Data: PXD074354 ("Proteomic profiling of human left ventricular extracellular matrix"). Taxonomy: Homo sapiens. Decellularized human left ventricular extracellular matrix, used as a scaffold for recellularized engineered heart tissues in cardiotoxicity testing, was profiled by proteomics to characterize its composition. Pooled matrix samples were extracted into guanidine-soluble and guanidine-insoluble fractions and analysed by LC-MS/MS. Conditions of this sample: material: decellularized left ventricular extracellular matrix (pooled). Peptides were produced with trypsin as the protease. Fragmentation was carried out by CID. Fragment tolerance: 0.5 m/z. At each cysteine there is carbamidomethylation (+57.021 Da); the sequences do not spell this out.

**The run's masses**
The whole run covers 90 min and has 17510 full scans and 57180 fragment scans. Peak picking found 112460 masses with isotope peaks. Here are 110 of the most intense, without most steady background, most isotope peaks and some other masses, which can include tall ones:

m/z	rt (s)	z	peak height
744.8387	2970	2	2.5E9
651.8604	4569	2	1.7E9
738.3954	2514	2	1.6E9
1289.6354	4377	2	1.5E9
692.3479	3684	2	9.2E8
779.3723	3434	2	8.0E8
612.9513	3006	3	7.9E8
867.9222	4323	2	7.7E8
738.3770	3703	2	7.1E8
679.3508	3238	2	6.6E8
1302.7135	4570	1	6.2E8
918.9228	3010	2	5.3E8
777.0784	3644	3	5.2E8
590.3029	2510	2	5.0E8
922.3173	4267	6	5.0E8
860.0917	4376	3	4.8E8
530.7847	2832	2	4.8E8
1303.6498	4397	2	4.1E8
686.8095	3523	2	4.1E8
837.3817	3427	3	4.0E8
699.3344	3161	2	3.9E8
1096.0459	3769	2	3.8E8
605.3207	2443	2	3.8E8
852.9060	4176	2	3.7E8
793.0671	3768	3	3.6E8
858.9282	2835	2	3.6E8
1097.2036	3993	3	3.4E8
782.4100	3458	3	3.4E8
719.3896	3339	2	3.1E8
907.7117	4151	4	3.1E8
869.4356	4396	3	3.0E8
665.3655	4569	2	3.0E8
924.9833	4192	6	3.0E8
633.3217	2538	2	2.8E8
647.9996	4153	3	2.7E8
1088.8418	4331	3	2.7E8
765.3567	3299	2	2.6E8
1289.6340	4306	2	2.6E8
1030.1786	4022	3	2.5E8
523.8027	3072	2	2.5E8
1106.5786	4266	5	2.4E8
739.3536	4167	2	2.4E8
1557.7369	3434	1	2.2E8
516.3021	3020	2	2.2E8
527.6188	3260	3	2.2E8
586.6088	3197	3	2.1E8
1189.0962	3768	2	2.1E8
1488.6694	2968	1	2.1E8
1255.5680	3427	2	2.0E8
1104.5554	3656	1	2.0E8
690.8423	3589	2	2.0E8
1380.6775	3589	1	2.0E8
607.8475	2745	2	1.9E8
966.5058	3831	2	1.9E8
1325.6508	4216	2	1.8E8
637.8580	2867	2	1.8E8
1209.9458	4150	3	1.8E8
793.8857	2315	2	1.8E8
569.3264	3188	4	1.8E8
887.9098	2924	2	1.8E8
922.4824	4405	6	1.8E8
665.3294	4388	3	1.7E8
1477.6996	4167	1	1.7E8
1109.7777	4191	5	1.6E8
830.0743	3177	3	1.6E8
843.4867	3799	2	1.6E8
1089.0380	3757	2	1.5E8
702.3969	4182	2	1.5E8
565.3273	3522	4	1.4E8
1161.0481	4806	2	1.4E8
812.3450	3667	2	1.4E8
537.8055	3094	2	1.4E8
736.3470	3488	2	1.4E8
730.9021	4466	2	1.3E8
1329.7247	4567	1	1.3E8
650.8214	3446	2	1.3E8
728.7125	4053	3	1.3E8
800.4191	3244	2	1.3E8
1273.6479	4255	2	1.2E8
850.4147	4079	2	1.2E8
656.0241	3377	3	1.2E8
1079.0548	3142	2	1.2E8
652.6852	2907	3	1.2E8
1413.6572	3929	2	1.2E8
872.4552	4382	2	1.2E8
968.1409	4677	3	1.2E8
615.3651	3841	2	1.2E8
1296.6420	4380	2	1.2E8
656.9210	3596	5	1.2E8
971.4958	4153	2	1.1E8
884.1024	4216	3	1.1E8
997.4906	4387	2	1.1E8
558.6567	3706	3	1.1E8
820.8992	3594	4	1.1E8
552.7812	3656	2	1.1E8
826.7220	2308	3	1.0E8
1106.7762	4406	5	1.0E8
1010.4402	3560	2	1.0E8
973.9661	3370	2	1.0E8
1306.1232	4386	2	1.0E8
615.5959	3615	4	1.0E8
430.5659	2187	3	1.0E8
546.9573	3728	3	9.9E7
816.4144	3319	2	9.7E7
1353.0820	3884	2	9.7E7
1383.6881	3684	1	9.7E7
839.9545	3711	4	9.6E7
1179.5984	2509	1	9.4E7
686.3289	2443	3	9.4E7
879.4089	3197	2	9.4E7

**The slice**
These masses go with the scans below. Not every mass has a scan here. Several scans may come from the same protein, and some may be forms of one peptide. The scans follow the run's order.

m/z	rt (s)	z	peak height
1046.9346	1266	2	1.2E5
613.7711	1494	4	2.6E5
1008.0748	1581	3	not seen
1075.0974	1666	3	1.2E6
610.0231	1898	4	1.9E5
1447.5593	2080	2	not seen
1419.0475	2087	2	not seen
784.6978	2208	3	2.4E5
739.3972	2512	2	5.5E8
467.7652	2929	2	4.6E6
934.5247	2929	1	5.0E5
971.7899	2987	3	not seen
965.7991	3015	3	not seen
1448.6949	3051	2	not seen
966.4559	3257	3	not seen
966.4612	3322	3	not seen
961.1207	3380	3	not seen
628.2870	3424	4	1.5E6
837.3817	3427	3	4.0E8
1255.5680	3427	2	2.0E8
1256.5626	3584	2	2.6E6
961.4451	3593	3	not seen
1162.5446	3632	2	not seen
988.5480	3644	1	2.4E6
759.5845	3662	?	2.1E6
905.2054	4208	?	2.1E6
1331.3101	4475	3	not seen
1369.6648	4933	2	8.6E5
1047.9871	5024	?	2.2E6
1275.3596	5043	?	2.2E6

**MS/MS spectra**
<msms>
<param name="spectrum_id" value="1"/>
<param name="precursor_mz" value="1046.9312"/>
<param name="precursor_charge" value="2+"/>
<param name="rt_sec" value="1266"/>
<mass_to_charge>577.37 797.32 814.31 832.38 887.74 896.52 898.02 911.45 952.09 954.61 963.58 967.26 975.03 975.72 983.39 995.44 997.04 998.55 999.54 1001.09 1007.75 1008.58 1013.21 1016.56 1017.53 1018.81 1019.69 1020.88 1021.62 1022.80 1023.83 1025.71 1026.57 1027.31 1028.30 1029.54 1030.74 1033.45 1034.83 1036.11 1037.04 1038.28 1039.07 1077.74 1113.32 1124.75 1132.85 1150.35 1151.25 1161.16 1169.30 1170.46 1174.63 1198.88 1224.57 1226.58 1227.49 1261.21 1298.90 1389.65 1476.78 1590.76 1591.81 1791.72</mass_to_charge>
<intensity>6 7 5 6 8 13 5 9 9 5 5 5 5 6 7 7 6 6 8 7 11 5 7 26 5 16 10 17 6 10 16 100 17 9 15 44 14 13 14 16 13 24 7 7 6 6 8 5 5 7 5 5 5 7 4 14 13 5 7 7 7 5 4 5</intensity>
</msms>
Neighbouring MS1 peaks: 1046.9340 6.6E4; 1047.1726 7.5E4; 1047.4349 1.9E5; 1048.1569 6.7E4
Interpretation: GSR[Deamidated]GGSGGSYGGGGSGGGYGGGSGSR
Match confidence: 75%
Other candidates: GSRGGSGGSYGGGGSGGGYGGGSGSR picked at isotope +1 (confidence 10%)
Either deamidation, or the instrument picked a heavier isotope.
Protein: Keratin, type I cytoskeletal 9 (KRT9, P35527) (or a close relative), a common contaminant
Fragment assignments for the first candidate:
* 577.37 = y7
* 797.32 = y9
* 911.45 = y11
* 998.55 = y12
* 1226.58 = y16
* 1389.65 = y17
* 1476.78 = y18
* 1590.76 = y20
* 1791.72 = y23
* 975.03 = y24^2
* 1018.81 = y25^2
* 963.58 = b12-H2O
* 896.52 = a11 or y23^2
* 1227.49 = y16+i
* 1591.81 = y20+i

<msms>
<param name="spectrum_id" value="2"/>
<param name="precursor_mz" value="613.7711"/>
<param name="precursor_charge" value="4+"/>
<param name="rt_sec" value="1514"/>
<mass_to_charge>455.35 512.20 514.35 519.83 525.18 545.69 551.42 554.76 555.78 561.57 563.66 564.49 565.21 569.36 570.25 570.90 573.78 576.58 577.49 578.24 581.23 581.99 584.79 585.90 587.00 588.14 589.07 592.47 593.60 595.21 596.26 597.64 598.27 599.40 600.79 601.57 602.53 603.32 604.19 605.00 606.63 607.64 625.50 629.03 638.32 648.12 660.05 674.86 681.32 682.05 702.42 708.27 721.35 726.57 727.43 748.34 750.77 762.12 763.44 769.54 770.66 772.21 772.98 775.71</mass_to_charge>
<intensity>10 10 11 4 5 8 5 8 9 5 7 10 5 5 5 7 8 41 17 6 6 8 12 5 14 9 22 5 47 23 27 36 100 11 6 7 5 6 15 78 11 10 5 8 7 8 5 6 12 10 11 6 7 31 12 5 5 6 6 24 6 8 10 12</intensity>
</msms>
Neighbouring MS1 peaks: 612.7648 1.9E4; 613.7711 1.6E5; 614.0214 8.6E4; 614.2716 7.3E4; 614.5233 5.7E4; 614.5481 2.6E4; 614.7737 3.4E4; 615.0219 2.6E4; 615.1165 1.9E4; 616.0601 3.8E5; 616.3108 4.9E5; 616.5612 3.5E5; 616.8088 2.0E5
Interpretation: GSEHSLDGEHFAM[Oxidation]EM[Oxidation]HIVHEK
Match confidence: 98%
Other candidates: nothing close
Protein: Carbonic anhydrase 4 (CA4, P22748)
Fragment assignments:
* 512.20 = y4
* 593.60 = y9^2
* 629.03 = y10^2
* 702.42 = y11^2
* 576.58 = y14^3

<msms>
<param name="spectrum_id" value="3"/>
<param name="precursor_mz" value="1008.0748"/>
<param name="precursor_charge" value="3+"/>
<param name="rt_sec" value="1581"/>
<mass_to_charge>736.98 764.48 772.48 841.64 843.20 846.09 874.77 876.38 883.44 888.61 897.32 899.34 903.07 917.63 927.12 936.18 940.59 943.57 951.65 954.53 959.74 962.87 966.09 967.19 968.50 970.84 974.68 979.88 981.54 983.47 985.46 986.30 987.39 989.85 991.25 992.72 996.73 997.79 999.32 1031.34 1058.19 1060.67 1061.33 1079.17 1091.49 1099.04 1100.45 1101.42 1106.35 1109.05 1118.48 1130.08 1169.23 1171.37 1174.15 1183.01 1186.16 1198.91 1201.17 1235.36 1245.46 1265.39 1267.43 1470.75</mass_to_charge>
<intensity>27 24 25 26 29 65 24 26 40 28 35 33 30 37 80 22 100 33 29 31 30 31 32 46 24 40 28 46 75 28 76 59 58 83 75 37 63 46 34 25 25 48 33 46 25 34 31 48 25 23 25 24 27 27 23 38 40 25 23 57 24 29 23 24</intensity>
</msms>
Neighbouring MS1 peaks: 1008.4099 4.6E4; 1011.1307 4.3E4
Interpretation: GGSHGGGSGFGGESGGSYGGGEEASGSGGGYGGGSGK
Match confidence: 90%
Other candidates: nothing close
Protein: Keratin, type I cytoskeletal 9 (KRT9, P35527) (or a close relative), a common contaminant
Fragment assignments:
* 883.44 = y11
* 940.59 = y12
* 1470.75 = y18
* 764.48 = y19^2
* 846.09 = y20^2
* 989.85 = y24^2
* 1245.46 = b16
* 962.87 = b23^2

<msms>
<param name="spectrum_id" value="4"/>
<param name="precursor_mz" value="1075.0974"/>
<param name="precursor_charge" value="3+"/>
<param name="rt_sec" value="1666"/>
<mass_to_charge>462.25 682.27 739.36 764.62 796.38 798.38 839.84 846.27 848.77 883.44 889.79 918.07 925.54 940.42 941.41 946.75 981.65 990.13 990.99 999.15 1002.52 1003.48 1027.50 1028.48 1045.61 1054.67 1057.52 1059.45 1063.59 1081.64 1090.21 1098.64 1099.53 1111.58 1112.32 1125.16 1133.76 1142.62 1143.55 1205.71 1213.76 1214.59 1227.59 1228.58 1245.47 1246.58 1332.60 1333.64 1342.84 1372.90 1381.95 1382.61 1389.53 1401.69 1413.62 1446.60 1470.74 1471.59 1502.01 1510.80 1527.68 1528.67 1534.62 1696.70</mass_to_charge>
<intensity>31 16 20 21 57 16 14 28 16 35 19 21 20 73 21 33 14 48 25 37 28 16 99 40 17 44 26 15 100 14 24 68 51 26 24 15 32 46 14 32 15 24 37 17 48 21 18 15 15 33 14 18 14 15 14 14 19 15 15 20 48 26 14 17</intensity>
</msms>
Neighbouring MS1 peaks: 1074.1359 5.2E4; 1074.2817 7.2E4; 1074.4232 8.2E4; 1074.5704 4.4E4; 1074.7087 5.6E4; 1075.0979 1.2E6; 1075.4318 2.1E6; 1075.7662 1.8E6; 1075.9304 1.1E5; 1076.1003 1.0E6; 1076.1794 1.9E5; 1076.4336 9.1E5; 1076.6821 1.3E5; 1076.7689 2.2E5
Relative to scan 3, this peptide measures about 201.07 Da heavier. The peaks in common include scan 3's y11, y12, y18, y19^2, y20^2 and y24^2. Shifted by that mass, divided by the ion's charge: that scan's b16 to 1446.60 (b19 here), b23^2 to 1063.59 (b26^2 here).
Interpretation: GGSGGSHGGGSGFGGESGGSYGGGEEASGSGGGYGGGSGK
Match confidence: 99%
Other candidates: nothing close
Protein: Keratin, type I cytoskeletal 9 (KRT9, P35527) (or a close relative), a common contaminant
Fragment assignments:
* 462.25 = y6
* 682.27 = y8
* 739.36 = y9
* 796.38 = y10
* 883.44 = y11
* 940.42 = y12
* 1027.50 = y13
* 1098.64 = y14
* 1227.59 = y15
* 1413.62 = y17
* 1470.74 = y18
* 1527.68 = y19
* 764.62 = y19^2
* 846.27 = y20^2
* 889.79 = y21^2
* 918.07 = y22^2
* 946.75 = y23^2
* 990.13 = y24^2
* 1054.67 = y25^2
* 1111.58 = y27^2
* 1213.76 = y29^2
* 1342.84 = y33^2
* 798.38 = b11
* 1002.52 = b13
* 1059.45 = b14
* 1245.47 = b16
* 1332.60 = b17
* 1389.53 = b18
* 1446.60 = b19
* 1696.70 = b21
* 848.77 = b21^2
* 999.15 = b25^2
* 1063.59 = b26^2
* 1142.62 = b28^2
* 1214.59 = b30^2
* 1381.95 = b34^2
* 1510.80 = b38^2
* 1045.61 = y25-H2O^2
* 839.84 = b21-H2O^2
* 925.54 = b24-H2O^2
* 1090.21 = b27-H2O^2
* 1205.71 = b30-H2O^2
* 941.41 = y12+i
* 1003.48 = b13+i
* 1028.48 = y13+i
* 1099.53 = y14+i
* 1228.58 = y15+i
* 1246.58 = b16+i
* 1333.64 = b17+i
* 1471.59 = y18+i
* 1528.67 = y19+i

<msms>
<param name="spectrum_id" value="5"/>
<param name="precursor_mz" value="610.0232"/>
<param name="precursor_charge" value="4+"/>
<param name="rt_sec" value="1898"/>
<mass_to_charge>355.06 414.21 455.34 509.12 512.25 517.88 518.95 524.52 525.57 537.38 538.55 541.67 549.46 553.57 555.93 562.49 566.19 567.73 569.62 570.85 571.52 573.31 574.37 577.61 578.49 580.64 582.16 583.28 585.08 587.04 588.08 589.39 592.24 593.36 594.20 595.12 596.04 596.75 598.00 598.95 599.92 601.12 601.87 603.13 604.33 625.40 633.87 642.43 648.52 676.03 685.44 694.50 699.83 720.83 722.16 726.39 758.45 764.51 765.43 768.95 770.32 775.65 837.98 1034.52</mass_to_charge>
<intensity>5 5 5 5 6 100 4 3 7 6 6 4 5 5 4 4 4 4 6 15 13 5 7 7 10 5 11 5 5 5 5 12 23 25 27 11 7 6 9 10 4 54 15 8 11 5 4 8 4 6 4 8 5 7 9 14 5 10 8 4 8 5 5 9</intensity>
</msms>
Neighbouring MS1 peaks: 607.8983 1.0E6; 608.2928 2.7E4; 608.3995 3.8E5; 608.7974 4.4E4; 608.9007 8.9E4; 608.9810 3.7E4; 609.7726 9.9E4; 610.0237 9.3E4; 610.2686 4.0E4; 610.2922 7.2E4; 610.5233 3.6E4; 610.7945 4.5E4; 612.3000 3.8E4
Interpretation: GSEHSLDGEHFAMEM[Oxidation]HIVHEK picked at isotope +1
Match confidence: 90%
Other candidates: GSEHSLDGEHFAM[Oxidation]EMHIVHEK picked at isotope +1 (confidence 5%)
The fragments leave the site open.
Protein: Carbonic anhydrase 4 (CA4, P22748)
Fragment assignments for the first candidate:
* 512.25 = y4
* 625.40 = y5
* 694.50 = y11^2
* 726.39 = b7
* 598.95 = b11^2
* 699.83 = b13^2
* 764.51 = b14^2
* 837.98 = b15^2
* 593.36 = b6-H2O

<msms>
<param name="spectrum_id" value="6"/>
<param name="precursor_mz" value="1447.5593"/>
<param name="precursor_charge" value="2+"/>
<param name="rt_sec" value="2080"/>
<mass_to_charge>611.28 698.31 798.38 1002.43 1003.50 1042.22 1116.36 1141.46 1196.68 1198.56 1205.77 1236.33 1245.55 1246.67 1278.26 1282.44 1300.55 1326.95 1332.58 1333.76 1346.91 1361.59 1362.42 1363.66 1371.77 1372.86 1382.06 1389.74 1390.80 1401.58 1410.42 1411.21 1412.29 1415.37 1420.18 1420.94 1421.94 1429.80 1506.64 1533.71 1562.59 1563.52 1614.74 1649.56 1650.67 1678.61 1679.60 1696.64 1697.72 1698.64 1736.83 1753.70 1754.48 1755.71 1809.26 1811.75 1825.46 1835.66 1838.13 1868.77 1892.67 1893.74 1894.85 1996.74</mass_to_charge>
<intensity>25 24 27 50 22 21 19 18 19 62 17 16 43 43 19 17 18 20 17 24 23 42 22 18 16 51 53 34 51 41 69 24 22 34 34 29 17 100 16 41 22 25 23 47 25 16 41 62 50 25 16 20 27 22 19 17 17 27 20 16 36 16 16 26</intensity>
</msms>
Relative to scan 4, this peptide measures about 329.17 Da lighter. The peaks in common include that scan's b11, b13, b16, b17, b18 and b21. Moved by the same mass: scan 4's y12 to 611.28 (y8 here), y13 to 698.31 (y9 here), y18 to 1141.46 (y14 here), y19 to 1198.56 (y15 here).
Interpretation: GGSGGSHGGGSGFGGESGGSYGGGEEASGSGGGYGG
Match confidence: 90%
Other candidates: nothing close
Protein: Keratin, type I cytoskeletal 9 (KRT9, P35527) (or a close relative), a common contaminant
Fragment assignments:
* 611.28 = y8
* 698.31 = y9
* 1141.46 = y14
* 1198.56 = y15
* 1361.59 = y16
* 1562.59 = y19
* 1649.56 = y20
* 1835.66 = y22
* 1892.67 = y23
* 1246.67 = y30^2
* 1390.80 = y34^2
* 798.38 = b11
* 1002.43 = b13
* 1116.36 = b15
* 1245.55 = b16
* 1332.58 = b17
* 1389.74 = b18
* 1533.71 = b20
* 1696.64 = b21
* 1753.70 = b22
* 1996.74 = b25
* 1678.61 = b21-H2O
* 1410.42 = b35^2 or y35-H2O^2
* 1003.50 = b13+i
* 1362.42 = y16+i
* 1563.52 = y19+i
* 1650.67 = y20+i
* 1697.72 = b21+i
* 1893.74 = y23+i

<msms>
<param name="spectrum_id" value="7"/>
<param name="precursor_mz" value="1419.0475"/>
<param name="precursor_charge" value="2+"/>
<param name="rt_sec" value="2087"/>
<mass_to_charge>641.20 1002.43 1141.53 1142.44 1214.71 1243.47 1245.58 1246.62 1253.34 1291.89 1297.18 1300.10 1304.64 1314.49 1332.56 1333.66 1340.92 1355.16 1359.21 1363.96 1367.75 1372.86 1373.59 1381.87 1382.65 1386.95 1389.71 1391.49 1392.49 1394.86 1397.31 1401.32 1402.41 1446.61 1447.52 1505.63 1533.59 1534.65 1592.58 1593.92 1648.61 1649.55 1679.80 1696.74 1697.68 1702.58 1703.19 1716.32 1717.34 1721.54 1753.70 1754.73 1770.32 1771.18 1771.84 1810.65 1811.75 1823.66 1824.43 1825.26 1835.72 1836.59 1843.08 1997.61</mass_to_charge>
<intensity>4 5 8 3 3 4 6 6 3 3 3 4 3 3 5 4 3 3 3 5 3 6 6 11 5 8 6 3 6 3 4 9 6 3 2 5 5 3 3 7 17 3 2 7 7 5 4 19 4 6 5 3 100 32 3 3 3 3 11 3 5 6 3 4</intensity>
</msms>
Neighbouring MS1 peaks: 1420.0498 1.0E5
Against scan 6, the neutral mass is about 57.02 Da lighter. Shared peaks include that scan's b13, b16, b17, b18, b20, b21 and b22. Shifted by that mass: that scan's y9 to 641.20 (y8 here), y15 to 1141.53 (y14 here), y20 to 1592.58 (y19 here), y23 to 1835.72 (y22 here).
Interpretation: GGSGGSHGGGSGFGGESGGSYGGGEEASGSGGGYG
Match confidence: 90%
Other candidates: nothing close
Protein: Keratin, type I cytoskeletal 9 (KRT9, P35527) (or a close relative), a common contaminant
Fragment assignments:
* 641.20 = y8
* 1141.53 = y14
* 1391.49 = y16
* 1592.58 = y19
* 1835.72 = y22
* 1002.43 = b13
* 1245.58 = b16
* 1332.56 = b17
* 1389.71 = b18
* 1446.61 = b19
* 1533.59 = b20
* 1696.74 = b21
* 1753.70 = b22
* 1810.65 = b23
* 1373.59 = y16-H2O
* 1314.49 = b17-H2O
* 1381.87 = b34^2 or y34-H2O^2
* 1142.44 = y14+i
* 1246.62 = b16+i
* 1333.66 = b17+i
* 1447.52 = b19+i
* 1534.65 = b20+i
* 1697.68 = b21+i
* 1754.73 = b22+i
* 1811.75 = b23+i
* 1836.59 = y22+i

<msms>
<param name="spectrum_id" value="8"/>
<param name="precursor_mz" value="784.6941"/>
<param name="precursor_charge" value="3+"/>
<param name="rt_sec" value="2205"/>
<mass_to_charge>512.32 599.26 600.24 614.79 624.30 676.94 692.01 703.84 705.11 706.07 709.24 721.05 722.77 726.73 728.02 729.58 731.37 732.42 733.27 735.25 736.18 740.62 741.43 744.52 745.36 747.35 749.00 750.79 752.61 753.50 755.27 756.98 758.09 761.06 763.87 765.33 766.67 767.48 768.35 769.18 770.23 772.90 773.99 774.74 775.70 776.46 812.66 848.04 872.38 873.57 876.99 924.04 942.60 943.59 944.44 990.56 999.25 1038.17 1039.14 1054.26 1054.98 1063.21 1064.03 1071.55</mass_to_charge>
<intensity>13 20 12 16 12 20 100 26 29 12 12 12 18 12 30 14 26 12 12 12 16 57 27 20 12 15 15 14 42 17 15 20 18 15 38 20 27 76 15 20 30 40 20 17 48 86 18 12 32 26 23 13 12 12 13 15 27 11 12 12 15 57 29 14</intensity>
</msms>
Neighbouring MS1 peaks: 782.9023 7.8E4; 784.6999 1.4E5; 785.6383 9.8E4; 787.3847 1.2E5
Interpretation: LLEGEDAHLSSQQASGQ[Deamidated]SYSSR picked at isotope +1
Match confidence: 85%
Other candidates: nothing close
Protein: Keratin, type I cytoskeletal 16 (KRT16, P08779) (or a close relative), a common contaminant
Fragment assignments:
* 512.32 = y4
* 599.26 = y5
* 872.38 = y8
* 848.04 = y16^2
* 1063.21 = y20^2
* 740.62 = b14^2
* 876.99 = b17^2
* 728.02 = y6 or b7

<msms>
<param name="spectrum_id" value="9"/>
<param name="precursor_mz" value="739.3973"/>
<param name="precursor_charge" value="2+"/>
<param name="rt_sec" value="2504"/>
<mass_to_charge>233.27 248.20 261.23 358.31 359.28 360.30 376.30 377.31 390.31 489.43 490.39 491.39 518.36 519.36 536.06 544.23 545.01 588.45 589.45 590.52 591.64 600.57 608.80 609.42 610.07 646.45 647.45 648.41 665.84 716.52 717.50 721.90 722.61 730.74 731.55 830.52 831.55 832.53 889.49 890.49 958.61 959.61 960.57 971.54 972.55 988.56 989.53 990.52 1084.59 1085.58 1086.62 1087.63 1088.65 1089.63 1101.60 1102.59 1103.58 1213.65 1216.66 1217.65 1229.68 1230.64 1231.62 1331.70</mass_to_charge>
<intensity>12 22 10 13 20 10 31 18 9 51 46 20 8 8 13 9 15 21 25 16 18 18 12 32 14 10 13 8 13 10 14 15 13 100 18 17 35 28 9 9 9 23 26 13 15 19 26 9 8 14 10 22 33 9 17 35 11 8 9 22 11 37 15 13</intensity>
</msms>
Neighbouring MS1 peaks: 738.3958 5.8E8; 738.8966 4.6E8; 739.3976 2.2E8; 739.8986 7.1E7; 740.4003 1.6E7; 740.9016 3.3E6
Interpretation: FLEQQN[Deamidated]KVLETK
Match confidence: 45%
Other candidates: FLEQQ[Deamidated]NKVLETK (confidence 30%); FLEQ[Deamidated]QNKVLETK (confidence 20%)
The fragments leave the site open.
Protein: Keratin, type II cytoskeletal 6A (KRT6A, P02538) (or a close relative), a common contaminant
Fragment assignments for the first candidate:
* 248.20 = y2
* 589.45 = y5
* 717.50 = y6
* 832.53 = y7
* 960.57 = y8
* 1088.65 = y9
* 545.01 = y9^2
* 1217.65 = y10
* 609.42 = y10^2
* 261.23 = b2
* 390.31 = b3
* 518.36 = b4
* 646.45 = b5
* 889.49 = b7
* 988.56 = b8
* 1101.60 = b9
* 1230.64 = b10
* 1331.70 = b11
* 971.54 = b8-NH3
* 1084.59 = b9-NH3
* 1213.65 = b10-NH3
* 233.27 = a2
* 359.28 = y3-H2O or y6^2
* 730.74 = p-H2O^2
* 1089.63 = y9+i
* 1231.62 = b10+i

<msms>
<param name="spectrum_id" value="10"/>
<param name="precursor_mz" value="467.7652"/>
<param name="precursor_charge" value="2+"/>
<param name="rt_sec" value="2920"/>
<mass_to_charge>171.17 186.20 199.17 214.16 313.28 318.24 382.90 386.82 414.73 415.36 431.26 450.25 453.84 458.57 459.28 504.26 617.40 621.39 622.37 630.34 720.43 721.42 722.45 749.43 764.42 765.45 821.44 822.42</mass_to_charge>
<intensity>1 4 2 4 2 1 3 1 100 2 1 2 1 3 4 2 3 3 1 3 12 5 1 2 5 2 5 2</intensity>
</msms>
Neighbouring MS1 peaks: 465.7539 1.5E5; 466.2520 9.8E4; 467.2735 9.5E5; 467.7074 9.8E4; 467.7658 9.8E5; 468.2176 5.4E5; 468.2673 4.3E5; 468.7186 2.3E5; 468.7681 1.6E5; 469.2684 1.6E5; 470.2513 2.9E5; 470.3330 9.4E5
Interpretation: IGFIEEVK
Match confidence: 90%
Other candidates: nothing close
Protein: Serpin B12 (SERPINB12, Q96P63)
Fragment assignments:
* 504.26 = y4
* 617.40 = y5
* 764.42 = y6
* 382.90 = y6^2
* 821.44 = y7
* 431.26 = b4
* 765.45 = y6+i
* 822.42 = y7+i

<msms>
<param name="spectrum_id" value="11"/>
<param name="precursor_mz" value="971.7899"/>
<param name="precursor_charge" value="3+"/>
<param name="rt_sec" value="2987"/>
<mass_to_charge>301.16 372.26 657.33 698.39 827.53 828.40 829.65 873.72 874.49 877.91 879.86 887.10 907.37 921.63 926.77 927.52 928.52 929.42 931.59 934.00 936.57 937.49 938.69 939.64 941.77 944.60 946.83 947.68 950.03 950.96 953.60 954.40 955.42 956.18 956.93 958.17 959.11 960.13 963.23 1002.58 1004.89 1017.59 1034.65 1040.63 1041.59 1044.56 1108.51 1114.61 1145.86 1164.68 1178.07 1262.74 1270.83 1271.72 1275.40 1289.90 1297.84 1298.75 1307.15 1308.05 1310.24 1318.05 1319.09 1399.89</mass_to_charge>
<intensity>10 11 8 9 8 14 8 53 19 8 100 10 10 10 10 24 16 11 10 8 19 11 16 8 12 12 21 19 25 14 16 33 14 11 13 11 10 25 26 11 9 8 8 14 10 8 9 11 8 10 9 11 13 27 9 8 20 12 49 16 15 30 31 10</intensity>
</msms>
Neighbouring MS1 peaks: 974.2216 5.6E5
Interpretation: N[Deamidated]HKEEM[Oxidation]SQLTGQNSGDVN[Deamidated]VEINVAPGK
Match confidence: 40%
Other candidates: NHKEEM[Oxidation]SQ[Deamidated]LTGQNSGDVN[Deamidated]VEINVAPGK (confidence 15%); N[Deamidated]HKEEM[Oxidation]SQLTGQN[Deamidated]SGDVNVEINVAPGK (confidence 15%); N[Deamidated]HKEEM[Oxidation]SQLTGQ[Deamidated]NSGDVNVEINVAPGK (confidence 5%)
The fragments leave the site open.
Protein: Keratin, type I cytoskeletal 9 (KRT9, P35527) (or a close relative), a common contaminant, if the peptide is right
Fragment assignments for the first candidate:
* 301.16 = y3
* 372.26 = y4
* 698.39 = y7
* 827.53 = y8
* 926.77 = y9
* 956.93 = y19^2
* 1114.61 = b9
* 1108.51 = b20^2
* 1271.72 = b23^2
* 1307.15 = b24^2
* 1262.74 = b23-H2O^2
* 1399.89 = y26^2 or y14

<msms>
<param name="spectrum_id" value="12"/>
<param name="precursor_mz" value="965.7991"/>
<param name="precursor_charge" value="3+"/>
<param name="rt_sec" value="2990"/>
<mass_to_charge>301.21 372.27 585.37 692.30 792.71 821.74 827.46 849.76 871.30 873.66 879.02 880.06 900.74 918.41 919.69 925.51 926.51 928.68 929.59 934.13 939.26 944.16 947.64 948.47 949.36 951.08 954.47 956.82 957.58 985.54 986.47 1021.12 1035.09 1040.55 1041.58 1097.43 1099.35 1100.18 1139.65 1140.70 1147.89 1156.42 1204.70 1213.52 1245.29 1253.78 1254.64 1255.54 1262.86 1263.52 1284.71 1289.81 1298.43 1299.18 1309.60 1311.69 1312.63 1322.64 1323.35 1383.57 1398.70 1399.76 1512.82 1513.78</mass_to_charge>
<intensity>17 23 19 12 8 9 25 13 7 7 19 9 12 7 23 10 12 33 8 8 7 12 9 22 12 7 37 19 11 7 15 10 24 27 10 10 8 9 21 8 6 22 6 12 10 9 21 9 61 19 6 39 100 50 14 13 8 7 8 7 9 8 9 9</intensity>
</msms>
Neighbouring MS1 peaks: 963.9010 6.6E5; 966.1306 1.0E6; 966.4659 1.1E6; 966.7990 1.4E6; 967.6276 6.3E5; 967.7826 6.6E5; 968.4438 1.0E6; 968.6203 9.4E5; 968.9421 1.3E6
Interpretation: NHKEEMSQLTGQNSGDVNVEINVAPGK
Match confidence: 99%
Other candidates: nothing close
Protein: Keratin, type I cytoskeletal 9 (KRT9, P35527) (or a close relative), a common contaminant
Fragment assignments:
* 301.21 = y3
* 372.27 = y4
* 585.37 = y6
* 827.46 = y8
* 926.51 = y9
* 1040.55 = y10
* 1139.65 = y11
* 1254.64 = y12
* 1311.69 = y13
* 1398.70 = y14
* 1512.82 = y15
* 849.76 = y17^2
* 956.82 = y19^2
* 1322.64 = y25^2
* 1097.43 = b9
* 1383.57 = b12
* 692.30 = b12^2
* 821.74 = b15^2
* 879.02 = b16^2
* 928.68 = b17^2
* 985.54 = b18^2
* 1035.09 = b19^2
* 1099.35 = b20^2
* 1156.42 = b21^2
* 1213.52 = b22^2
* 1262.86 = b23^2
* 1298.43 = b24^2
* 947.64 = y19-H2O^2
* 1253.78 = b23-H2O^2
* 1041.58 = y10+i
* 1140.70 = y11+i
* 1312.63 = y13+i
* 1399.76 = y14+i
* 1513.78 = y15+i

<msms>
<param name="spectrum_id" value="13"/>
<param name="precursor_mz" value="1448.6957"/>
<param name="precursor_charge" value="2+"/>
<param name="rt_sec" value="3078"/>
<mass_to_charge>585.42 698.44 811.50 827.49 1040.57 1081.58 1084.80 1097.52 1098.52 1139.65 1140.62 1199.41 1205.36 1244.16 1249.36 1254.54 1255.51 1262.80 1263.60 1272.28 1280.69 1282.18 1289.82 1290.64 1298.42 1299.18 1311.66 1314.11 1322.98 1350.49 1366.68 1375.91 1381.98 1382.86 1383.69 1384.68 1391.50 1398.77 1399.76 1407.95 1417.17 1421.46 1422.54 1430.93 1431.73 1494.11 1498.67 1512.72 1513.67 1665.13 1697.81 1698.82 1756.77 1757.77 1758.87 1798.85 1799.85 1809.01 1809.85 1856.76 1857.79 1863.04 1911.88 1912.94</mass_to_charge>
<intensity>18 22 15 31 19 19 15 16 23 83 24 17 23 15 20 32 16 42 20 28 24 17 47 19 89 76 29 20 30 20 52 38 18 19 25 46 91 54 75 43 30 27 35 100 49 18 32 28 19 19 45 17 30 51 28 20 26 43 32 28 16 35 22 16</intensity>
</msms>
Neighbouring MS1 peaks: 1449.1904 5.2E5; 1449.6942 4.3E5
Interpretation: N[Deamidated]HKEEMSQLTGQNSGDVNVEINVAPGK
Match confidence: 35%
Other candidates: NHKEEMSQ[Deamidated]LTGQNSGDVNVEINVAPGK (confidence 25%); NHKEEMSQLTGQN[Deamidated]SGDVNVEINVAPGK (confidence 20%); NHKEEMSQLTGQ[Deamidated]NSGDVNVEINVAPGK (confidence 10%)
The fragments leave the site open.
Protein: Keratin, type I cytoskeletal 9 (KRT9, P35527) (or a close relative), a common contaminant
Fragment assignments for the first candidate:
* 585.42 = y6
* 698.44 = y7
* 827.49 = y8
* 1040.57 = y10
* 1139.65 = y11
* 1254.54 = y12
* 1311.66 = y13
* 1398.77 = y14
* 1512.72 = y15
* 1697.81 = y17
* 1798.85 = y18
* 1911.88 = y19
* 1322.98 = y25^2
* 1391.50 = y26^2
* 1098.52 = b9
* 1199.41 = b10
* 1384.68 = b12
* 1498.67 = b13
* 1757.77 = b16
* 1856.76 = b17
* 1375.91 = b26^2
* 1081.58 = b9-NH3
* 1140.62 = y11+i
* 1255.51 = y12+i
* 1513.67 = y15+i
* 1698.82 = y17+i
* 1758.87 = b16+i
* 1799.85 = y18+i
* 1857.79 = b17+i
* 1912.94 = y19+i

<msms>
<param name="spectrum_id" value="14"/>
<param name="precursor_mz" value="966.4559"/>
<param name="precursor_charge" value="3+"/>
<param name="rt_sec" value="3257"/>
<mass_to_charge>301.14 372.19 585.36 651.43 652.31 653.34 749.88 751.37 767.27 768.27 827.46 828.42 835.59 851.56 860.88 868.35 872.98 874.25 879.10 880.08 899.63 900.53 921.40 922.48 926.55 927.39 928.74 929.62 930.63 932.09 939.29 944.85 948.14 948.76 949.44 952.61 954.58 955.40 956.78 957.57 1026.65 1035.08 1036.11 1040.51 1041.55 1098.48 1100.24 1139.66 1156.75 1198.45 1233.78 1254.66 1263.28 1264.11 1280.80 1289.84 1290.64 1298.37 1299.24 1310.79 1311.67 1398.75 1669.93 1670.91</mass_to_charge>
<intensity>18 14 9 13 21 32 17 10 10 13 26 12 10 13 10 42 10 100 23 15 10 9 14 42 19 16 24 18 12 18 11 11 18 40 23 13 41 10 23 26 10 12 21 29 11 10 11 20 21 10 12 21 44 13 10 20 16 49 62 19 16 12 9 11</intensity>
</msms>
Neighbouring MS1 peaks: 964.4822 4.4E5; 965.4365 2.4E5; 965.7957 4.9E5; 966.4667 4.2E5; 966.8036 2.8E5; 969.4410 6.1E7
Interpretation: N[Deamidated]HKEEMSQLTGQN[Deamidated]SGDVNVEINVAPGK
Match confidence: 25%
Other candidates: NHKEEMSQ[Deamidated]LTGQN[Deamidated]SGDVNVEINVAPGK (confidence 25%); N[Deamidated]HKEEMSQLTGQ[Deamidated]NSGDVNVEINVAPGK (confidence 15%); NHKEEMSQ[Deamidated]LTGQ[Deamidated]NSGDVNVEINVAPGK (confidence 15%)
The fragments leave the site open.
Protein: Keratin, type I cytoskeletal 9 (KRT9, P35527) (or a close relative), a common contaminant, if the peptide is right
Fragment assignments for the first candidate:
* 301.14 = y3
* 372.19 = y4
* 585.36 = y6
* 827.46 = y8
* 926.55 = y9
* 1040.51 = y10
* 1139.66 = y11
* 1254.66 = y12
* 1398.75 = y14
* 1098.48 = b9
* 1036.11 = b19^2
* 1263.28 = b23^2
* 1299.24 = b24^2
* 948.14 = y19-H2O^2
* 828.42 = y8+i
* 1041.55 = y10+i

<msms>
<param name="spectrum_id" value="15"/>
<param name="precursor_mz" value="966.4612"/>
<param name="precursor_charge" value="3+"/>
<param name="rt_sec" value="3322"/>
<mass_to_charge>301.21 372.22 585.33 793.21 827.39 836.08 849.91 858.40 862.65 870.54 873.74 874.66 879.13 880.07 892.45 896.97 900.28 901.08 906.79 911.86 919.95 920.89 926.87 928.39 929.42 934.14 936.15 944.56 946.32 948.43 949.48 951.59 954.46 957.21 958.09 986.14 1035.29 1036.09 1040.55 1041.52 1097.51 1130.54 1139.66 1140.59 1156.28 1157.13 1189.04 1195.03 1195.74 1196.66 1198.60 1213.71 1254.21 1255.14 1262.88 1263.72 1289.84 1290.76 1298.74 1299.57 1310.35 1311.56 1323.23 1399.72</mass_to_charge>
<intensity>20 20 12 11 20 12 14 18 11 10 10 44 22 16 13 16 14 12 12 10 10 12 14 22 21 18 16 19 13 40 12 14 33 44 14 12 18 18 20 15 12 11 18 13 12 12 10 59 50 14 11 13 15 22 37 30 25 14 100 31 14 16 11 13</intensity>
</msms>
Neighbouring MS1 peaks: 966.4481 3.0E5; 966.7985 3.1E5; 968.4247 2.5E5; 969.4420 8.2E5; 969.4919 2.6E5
Interpretation: NHKEEMSQLTGQN[Deamidated]SGDVNVEINVAPGK picked at isotope +1
Match confidence: 65%
Other candidates: NHKEEMSQLTGQ[Deamidated]NSGDVNVEINVAPGK picked at isotope +1 (confidence 20%)
Protein: Keratin, type I cytoskeletal 9 (KRT9, P35527) (or a close relative), a common contaminant
Fragment assignments for the first candidate:
* 301.21 = y3
* 372.22 = y4
* 585.33 = y6
* 827.39 = y8
* 1040.55 = y10
* 1139.66 = y11
* 1311.56 = y13
* 849.91 = y17^2
* 957.21 = y19^2
* 1130.54 = y22^2
* 1195.03 = y23^2
* 1323.23 = y25^2
* 1097.51 = b9
* 1198.60 = b10
* 793.21 = b14^2
* 986.14 = b18^2
* 1213.71 = b22^2
* 1262.88 = b23^2
* 1298.74 = b24^2
* 870.54 = b16-H2O^2
* 919.95 = b17-H2O^2
* 1254.21 = b23-H2O^2
* 1041.52 = y10+i
* 1140.59 = y11+i

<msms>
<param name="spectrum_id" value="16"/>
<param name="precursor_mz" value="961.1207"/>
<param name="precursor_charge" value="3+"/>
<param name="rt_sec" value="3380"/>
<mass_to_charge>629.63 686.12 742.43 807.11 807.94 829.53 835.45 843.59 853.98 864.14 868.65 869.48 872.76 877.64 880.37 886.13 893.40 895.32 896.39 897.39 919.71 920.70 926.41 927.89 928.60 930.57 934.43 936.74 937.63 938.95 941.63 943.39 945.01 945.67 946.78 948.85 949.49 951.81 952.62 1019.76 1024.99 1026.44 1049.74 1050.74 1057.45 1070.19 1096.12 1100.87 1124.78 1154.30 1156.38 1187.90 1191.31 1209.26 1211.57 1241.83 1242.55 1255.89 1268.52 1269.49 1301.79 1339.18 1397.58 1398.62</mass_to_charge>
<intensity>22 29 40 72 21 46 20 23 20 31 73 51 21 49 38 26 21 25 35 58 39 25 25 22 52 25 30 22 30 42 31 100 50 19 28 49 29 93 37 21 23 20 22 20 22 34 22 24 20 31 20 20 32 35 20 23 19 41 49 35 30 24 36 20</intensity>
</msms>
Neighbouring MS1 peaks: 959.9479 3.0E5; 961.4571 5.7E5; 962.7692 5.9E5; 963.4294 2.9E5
Interpretation: LEKEIETYHNLLEGGQEDFESSGAGK picked at isotope +1
Match confidence: 90%
Other candidates: nothing close
Protein: Keratin, type I cytoskeletal 9 (KRT9, P35527) (or a close relative), a common contaminant
Fragment assignments:
* 897.39 = y9
* 1026.44 = y10
* 1154.30 = y11
* 1211.57 = y12
* 1268.52 = y13
* 1397.58 = y14
* 1019.76 = y19^2
* 1070.19 = y20^2
* 1191.31 = y22^2
* 1255.89 = y23^2
* 742.43 = b6
* 843.59 = b7
* 629.63 = b10^2
* 686.12 = b11^2
* 807.11 = b13^2
* 835.45 = b14^2
* 864.14 = b15^2
* 927.89 = b16^2
* 1339.18 = b24^2
* 893.40 = b24^3
* 880.37 = y24^3 or y9-NH3
* 1269.49 = y13+i
* 1398.62 = y14+i

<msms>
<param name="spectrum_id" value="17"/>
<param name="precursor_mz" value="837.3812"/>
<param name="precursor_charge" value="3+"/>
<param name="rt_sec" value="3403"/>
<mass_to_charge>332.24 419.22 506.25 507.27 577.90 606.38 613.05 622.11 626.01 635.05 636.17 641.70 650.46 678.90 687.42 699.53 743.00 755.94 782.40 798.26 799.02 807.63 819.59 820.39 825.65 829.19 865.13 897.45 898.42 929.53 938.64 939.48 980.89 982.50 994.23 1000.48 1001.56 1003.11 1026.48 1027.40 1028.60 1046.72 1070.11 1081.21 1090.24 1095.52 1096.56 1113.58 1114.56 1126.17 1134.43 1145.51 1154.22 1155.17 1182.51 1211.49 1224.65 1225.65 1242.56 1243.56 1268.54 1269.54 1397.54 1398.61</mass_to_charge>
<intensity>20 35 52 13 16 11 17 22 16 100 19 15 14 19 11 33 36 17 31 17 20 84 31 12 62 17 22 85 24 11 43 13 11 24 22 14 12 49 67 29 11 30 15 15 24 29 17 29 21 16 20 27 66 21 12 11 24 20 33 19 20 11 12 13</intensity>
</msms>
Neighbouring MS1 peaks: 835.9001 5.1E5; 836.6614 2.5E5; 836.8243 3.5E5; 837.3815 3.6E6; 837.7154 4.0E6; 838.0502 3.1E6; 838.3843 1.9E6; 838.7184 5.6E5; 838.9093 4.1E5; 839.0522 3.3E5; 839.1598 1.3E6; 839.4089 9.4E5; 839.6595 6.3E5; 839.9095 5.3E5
Interpretation: EIETYHNLLEGGQEDFESSGAGK
Match confidence: 99%
Other candidates: nothing close
Protein: Keratin, type I cytoskeletal 9 (KRT9, P35527) (or a close relative), a common contaminant
Fragment assignments:
* 332.24 = y4
* 419.22 = y5
* 506.25 = y6
* 782.40 = y8
* 897.45 = y9
* 1026.48 = y10
* 577.90 = y11^2
* 1211.49 = y12
* 606.38 = y12^2
* 1268.54 = y13
* 635.05 = y13^2
* 1397.54 = y14
* 699.53 = y14^2
* 755.94 = y15^2
* 1070.11 = y20^2
* 1134.43 = y21^2
* 1000.48 = b8
* 1113.58 = b9
* 1242.56 = b10
* 650.46 = b11^2
* 678.90 = b12^2
* 743.00 = b13^2
* 807.63 = b14^2
* 865.13 = b15^2
* 938.64 = b16^2
* 1003.11 = b17^2
* 1046.72 = b18^2
* 1090.24 = b19^2
* 1154.22 = b21^2
* 982.50 = b8-H2O
* 1095.52 = b9-H2O
* 1224.65 = b10-H2O
* 1081.21 = b19-H2O^2
* 507.27 = y6+i
* 898.42 = y9+i
* 1027.40 = y10+i
* 1114.56 = b9+i
* 1225.65 = b10-H2O+i
* 1243.56 = b10+i
* 1269.54 = y13+i
* 1398.61 = y14+i

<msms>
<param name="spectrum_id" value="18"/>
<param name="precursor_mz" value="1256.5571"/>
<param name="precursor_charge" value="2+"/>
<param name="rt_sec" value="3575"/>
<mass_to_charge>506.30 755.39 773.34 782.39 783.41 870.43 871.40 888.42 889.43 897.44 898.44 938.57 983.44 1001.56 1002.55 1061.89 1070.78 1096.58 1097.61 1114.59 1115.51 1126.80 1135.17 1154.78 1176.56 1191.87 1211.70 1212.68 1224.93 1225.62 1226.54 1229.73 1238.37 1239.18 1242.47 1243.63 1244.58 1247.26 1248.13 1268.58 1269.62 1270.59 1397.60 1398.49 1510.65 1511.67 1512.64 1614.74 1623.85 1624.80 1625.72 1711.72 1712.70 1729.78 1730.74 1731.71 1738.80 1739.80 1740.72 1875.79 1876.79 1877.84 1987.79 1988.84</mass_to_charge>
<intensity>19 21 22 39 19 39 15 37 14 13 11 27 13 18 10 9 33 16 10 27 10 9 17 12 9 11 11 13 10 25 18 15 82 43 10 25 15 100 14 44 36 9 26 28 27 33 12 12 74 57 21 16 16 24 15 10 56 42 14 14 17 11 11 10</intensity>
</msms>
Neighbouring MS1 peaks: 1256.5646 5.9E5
Interpretation: EIETYHN[Deamidated]LLEGGQEDFESSGAGK picked at isotope +1
Match confidence: 90%
Other candidates: nothing close
Protein: Keratin, type I cytoskeletal 9 (KRT9, P35527) (or a close relative), a common contaminant
Fragment assignments:
* 506.30 = y6
* 782.39 = y8
* 897.44 = y9
* 1268.58 = y13
* 1397.60 = y14
* 1510.65 = y15
* 1623.85 = y16
* 1738.80 = y17
* 1875.79 = y18
* 938.57 = y18^2
* 1070.78 = y20^2
* 1135.17 = y21^2
* 773.34 = b6
* 888.42 = b7
* 1001.56 = b8
* 1114.59 = b9
* 1243.63 = b10
* 1614.74 = b14
* 1729.78 = b15
* 1876.79 = b16
* 755.39 = b6-H2O
* 983.44 = b8-H2O
* 1096.58 = b9-H2O
* 1225.62 = b10-H2O
* 1711.72 = b15-H2O
* 1987.79 = b17-H2O
* 1247.26 = p-H2O^2
* 783.41 = y8+i
* 889.43 = b7+i
* 1002.55 = b8+i
* 1115.51 = b9+i
* 1244.58 = b10+i
* 1269.62 = y13+i
* 1398.49 = y14+i
* 1624.80 = y16+i
* 1712.70 = b15-H2O+i
* 1730.74 = b15+i
* 1739.80 = y17+i
* 1877.84 = b16+i

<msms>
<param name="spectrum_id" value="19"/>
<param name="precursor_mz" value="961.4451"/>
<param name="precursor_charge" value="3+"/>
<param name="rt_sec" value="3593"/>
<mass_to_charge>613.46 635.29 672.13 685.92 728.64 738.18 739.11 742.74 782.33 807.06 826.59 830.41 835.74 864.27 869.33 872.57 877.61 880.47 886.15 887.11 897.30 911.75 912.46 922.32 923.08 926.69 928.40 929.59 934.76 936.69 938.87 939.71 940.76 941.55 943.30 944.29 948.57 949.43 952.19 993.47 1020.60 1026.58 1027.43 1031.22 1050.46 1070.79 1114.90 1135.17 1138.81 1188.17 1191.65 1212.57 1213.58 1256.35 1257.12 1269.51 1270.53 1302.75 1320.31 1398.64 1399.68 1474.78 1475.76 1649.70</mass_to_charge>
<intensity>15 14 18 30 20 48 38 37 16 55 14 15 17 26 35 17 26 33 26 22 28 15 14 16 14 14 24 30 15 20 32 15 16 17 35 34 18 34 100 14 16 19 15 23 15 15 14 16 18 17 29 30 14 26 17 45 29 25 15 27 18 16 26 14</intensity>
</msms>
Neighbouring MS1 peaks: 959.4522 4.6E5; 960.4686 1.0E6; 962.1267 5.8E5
Interpretation: LEKEIETYHNLLEGGQ[Deamidated]EDFESSGAGK picked at isotope +1
Match confidence: 50%
Other candidates: LEKEIETYHN[Deamidated]LLEGGQ[Deamidated]EDFESSGAGK (confidence 25%)
Either deamidation, or the instrument picked a heavier isotope.
Protein: Keratin, type I cytoskeletal 9 (KRT9, P35527) (or a close relative), a common contaminant, if the peptide is right
Fragment assignments for the first candidate:
* 782.33 = y8
* 897.30 = y9
* 1026.58 = y10
* 1212.57 = y12
* 1269.51 = y13
* 1398.64 = y14
* 938.87 = y18^2
* 1070.79 = y20^2
* 1135.17 = y21^2
* 1191.65 = y22^2
* 1256.35 = y23^2
* 1320.31 = y24^2
* 613.46 = b5
* 685.92 = b11^2
* 742.74 = b12^2
* 807.06 = b13^2
* 835.74 = b14^2
* 864.27 = b15^2
* 928.40 = b16^2
* 993.47 = b17^2
* 1050.46 = b18^2
* 635.29 = y7 or y13^2
* 826.59 = b14-H2O^2 or b7-NH3
* 880.47 = y24^3 or y9-NH3
* 1027.43 = y10+i
* 1213.58 = y12+i
* 1270.53 = y13+i
* 1399.68 = y14+i

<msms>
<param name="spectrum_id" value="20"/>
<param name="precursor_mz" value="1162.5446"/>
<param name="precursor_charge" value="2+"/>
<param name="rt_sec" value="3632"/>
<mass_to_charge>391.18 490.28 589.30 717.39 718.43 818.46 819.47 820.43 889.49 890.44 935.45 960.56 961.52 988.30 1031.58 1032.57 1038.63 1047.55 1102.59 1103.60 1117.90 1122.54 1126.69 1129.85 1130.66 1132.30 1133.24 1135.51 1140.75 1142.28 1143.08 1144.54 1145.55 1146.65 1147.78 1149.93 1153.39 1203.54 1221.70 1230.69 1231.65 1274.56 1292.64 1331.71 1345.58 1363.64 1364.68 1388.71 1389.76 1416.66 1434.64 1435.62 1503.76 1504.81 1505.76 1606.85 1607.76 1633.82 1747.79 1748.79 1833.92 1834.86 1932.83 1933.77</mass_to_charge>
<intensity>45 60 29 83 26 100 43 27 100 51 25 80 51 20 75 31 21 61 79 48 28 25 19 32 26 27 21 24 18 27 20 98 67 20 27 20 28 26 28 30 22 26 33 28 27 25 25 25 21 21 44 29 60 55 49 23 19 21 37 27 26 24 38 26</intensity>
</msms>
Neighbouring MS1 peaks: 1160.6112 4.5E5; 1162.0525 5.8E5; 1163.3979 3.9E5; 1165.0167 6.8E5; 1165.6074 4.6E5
Interpretation: TFVEVDEN[Deamidated]GTQAAAATGAVVSER picked at isotope +1
Match confidence: 90%
Other candidates: nothing close
Protein: Serpin B12 (SERPINB12, Q96P63)
Fragment assignments:
* 391.18 = y3
* 490.28 = y4
* 589.30 = y5
* 717.39 = y7
* 818.46 = y8
* 889.49 = y9
* 960.56 = y10
* 1031.58 = y11
* 1102.59 = y12
* 1230.69 = y13
* 1331.71 = y14
* 1388.71 = y15
* 1503.76 = y16
* 1747.79 = y18
* 820.43 = b7
* 935.45 = b8
* 1292.64 = b12
* 1363.64 = b13
* 1434.64 = b14
* 1606.85 = b16
* 1833.92 = b19
* 1932.83 = b20
* 1203.54 = b11-H2O
* 1274.56 = b12-H2O
* 1345.58 = b13-H2O
* 1416.66 = b14-H2O
* 1153.39 = p-H2O^2
* 718.43 = y7+i
* 819.47 = y8+i
* 890.44 = y9+i
* 961.52 = y10+i
* 1032.57 = y11+i
* 1103.60 = y12+i
* 1231.65 = y13+i
* 1364.68 = b13+i
* 1389.76 = y15+i
* 1435.62 = b14+i
* 1504.81 = y16+i
* 1607.76 = b16+i
* 1748.79 = y18+i
* 1834.86 = b19+i
* 1933.77 = b20+i

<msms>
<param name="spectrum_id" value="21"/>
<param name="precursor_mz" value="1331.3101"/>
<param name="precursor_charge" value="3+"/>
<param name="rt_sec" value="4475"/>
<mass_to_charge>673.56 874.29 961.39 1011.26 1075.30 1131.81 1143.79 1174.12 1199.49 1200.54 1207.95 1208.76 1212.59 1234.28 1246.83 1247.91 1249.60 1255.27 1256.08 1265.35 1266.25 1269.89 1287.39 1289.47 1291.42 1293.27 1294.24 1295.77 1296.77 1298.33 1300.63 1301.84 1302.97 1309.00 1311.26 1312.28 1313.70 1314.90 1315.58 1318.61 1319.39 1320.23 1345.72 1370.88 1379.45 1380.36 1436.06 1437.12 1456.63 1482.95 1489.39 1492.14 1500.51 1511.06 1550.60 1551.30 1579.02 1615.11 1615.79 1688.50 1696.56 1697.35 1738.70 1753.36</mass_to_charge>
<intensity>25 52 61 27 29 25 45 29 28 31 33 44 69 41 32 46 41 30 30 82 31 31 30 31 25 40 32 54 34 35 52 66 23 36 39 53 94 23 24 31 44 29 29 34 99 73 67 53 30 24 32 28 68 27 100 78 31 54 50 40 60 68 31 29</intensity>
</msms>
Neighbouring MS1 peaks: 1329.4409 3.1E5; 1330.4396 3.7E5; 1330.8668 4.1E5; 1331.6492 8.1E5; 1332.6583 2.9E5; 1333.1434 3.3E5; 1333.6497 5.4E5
Interpretation: DIENQYETQITQIEHEVSSSGQ[Deamidated]EVQSSAKEVTQLR
Match confidence: 50%
Other candidates: DIENQYETQITQIEHEVSSSGQEVQSSAKEVTQLR picked at isotope +1 (confidence 20%); DIENQYETQITQIEHEVSSSGQEVQSSAKEVTQ[Deamidated]LR (confidence 10%); DIENQYETQITQIEHEVSSSGQEVQ[Deamidated]SSAKEVTQLR (confidence 5%)
Protein: Keratin, type I cytoskeletal 9 (KRT9, P35527) (or a close relative), a common contaminant
Fragment assignments for the first candidate:
* 1246.83 = y11
* 1345.72 = y12
* 673.56 = y12^2
* 961.39 = y18^2
* 1011.26 = y19^2
* 1075.30 = y20^2
* 1208.76 = y22^2
* 1265.35 = y23^2
* 1436.06 = y26^2
* 1500.51 = y27^2
* 1550.60 = y28^2
* 1131.81 = y30^3
* 1212.59 = y32^3
* 1255.27 = y33^3
* 1293.27 = y34^3
* 1738.70 = b31^2
* 1456.63 = y13-H2O
* 1199.49 = y22-H2O^2
* 1315.58 = b23-NH3^2 or b23-H2O^2

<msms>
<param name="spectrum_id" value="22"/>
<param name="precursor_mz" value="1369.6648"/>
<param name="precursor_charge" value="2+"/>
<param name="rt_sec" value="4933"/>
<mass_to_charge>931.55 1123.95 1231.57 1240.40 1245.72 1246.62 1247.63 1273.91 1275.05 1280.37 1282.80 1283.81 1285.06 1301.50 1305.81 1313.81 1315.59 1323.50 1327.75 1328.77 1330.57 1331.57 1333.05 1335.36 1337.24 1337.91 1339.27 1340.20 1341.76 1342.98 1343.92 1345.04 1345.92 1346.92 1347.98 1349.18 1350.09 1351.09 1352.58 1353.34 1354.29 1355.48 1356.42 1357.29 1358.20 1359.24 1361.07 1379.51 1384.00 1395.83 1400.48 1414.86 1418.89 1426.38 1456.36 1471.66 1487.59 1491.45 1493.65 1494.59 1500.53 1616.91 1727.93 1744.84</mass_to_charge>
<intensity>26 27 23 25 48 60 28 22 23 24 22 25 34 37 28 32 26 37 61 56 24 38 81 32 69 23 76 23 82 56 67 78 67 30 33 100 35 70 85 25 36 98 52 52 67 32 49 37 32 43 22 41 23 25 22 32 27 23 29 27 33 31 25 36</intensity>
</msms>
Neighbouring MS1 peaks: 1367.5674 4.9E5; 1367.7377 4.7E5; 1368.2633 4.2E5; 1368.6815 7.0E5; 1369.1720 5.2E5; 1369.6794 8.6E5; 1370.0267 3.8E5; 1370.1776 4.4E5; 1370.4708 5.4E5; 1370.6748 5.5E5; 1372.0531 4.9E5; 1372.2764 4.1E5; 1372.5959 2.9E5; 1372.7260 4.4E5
Interpretation: YCGQLQMIQEQISN[Deamidated]LEAQITDVR
Match confidence: 30%
Other candidates: YCGQLQMIQEQ[Deamidated]ISNLEAQITDVR (confidence 15%)
The fragments leave the site open.
Protein: Keratin, type I cytoskeletal 9 (KRT9, P35527) (or a close relative), a common contaminant, if the peptide is right
Fragment assignments for the first candidate:
* 931.55 = y8
* 1246.62 = y11
* 1487.59 = y13
* 1616.91 = y14
* 1744.84 = y15
* 1379.51 = b11
* 1727.93 = y15-NH3
* 1361.07 = p-H2O^2
* 1247.63 = y11+i

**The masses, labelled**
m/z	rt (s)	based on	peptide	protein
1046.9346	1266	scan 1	GSR[Deamidated]GGSGGSYGGGGSGGGYGGGSGSR (uncertain)	KRT9 (or a close relative), a contaminant
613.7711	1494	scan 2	GSEHSLDGEHFAM[Oxidation]EM[Oxidation]HIVHEK	CA4
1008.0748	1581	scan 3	GGSHGGGSGFGGESGGSYGGGEEASGSGGGYGGGSGK	KRT9 (or a close relative), a contaminant
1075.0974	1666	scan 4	GGSGGSHGGGSGFGGESGGSYGGGEEASGSGGGYGGGSGK	KRT9 (or a close relative), a contaminant
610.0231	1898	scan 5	GSEHSLDGEHFAMEM[Oxidation]HIVHEK picked at isotope +1 (site uncertain)	CA4
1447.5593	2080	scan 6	GGSGGSHGGGSGFGGESGGSYGGGEEASGSGGGYGG	KRT9 (or a close relative), a contaminant
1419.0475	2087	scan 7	GGSGGSHGGGSGFGGESGGSYGGGEEASGSGGGYG	KRT9 (or a close relative), a contaminant
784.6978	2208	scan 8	LLEGEDAHLSSQQASGQ[Deamidated]SYSSR picked at isotope +1	KRT16 (or a close relative), a contaminant
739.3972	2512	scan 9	FLEQQN[Deamidated]KVLETK (site uncertain)	KRT6A (or a close relative), a contaminant
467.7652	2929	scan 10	IGFIEEVK	SERPINB12
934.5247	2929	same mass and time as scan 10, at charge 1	IGFIEEVK	SERPINB12
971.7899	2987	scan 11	N[Deamidated]HKEEM[Oxidation]SQLTGQNSGDVN[Deamidated]VEINVAPGK (only a guess)	KRT9 (or a close relative), a contaminant, if the peptide is right
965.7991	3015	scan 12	NHKEEMSQLTGQNSGDVNVEINVAPGK	KRT9 (or a close relative), a contaminant
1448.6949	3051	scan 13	N[Deamidated]HKEEMSQLTGQNSGDVNVEINVAPGK (site uncertain)	KRT9 (or a close relative), a contaminant
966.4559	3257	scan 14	N[Deamidated]HKEEMSQLTGQN[Deamidated]SGDVNVEINVAPGK (only a guess)	KRT9 (or a close relative), a contaminant, if the peptide is right
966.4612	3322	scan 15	NHKEEMSQLTGQN[Deamidated]SGDVNVEINVAPGK picked at isotope +1 (uncertain)	KRT9 (or a close relative), a contaminant
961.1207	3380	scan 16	LEKEIETYHNLLEGGQEDFESSGAGK picked at isotope +1	KRT9 (or a close relative), a contaminant
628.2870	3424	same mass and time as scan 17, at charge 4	EIETYHNLLEGGQEDFESSGAGK	KRT9 (or a close relative), a contaminant
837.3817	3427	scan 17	EIETYHNLLEGGQEDFESSGAGK	KRT9 (or a close relative), a contaminant
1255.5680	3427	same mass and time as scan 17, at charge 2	EIETYHNLLEGGQEDFESSGAGK	KRT9 (or a close relative), a contaminant
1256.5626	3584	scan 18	EIETYHN[Deamidated]LLEGGQEDFESSGAGK picked at isotope +1	KRT9 (or a close relative), a contaminant
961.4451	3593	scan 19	LEKEIETYHNLLEGGQ[Deamidated]EDFESSGAGK picked at isotope +1 (only a guess)	KRT9 (or a close relative), a contaminant, if the peptide is right
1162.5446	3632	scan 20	TFVEVDEN[Deamidated]GTQAAAATGAVVSER picked at isotope +1	SERPINB12
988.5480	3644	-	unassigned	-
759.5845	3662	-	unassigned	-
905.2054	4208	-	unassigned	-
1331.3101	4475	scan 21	DIENQYETQITQIEHEVSSSGQ[Deamidated]EVQSSAKEVTQLR (modification uncertain)	KRT9 (or a close relative), a contaminant
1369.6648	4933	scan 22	YCGQLQMIQEQISN[Deamidated]LEAQITDVR (only a guess)	KRT9 (or a close relative), a contaminant, if the peptide is right
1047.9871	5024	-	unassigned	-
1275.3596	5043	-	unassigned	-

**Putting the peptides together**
- Scans 1, 3, 4, 6, 7, 12, 13, 15, 16, 17, 18 and 21: 9 peptides of Keratin, type I cytoskeletal 9 (KRT9, P35527), a common contaminant. These scans cover residues 291-317, 340-374, 447-472, 488-513 and 580-619 of its 623 residues. Scans 11, 14, 19 and 22 may belong here too.
- Scans 10 and 20: 2 peptides of Serpin B12 (SERPINB12, Q96P63). These scans cover residues 232-239 and 348-370 of its 405 residues.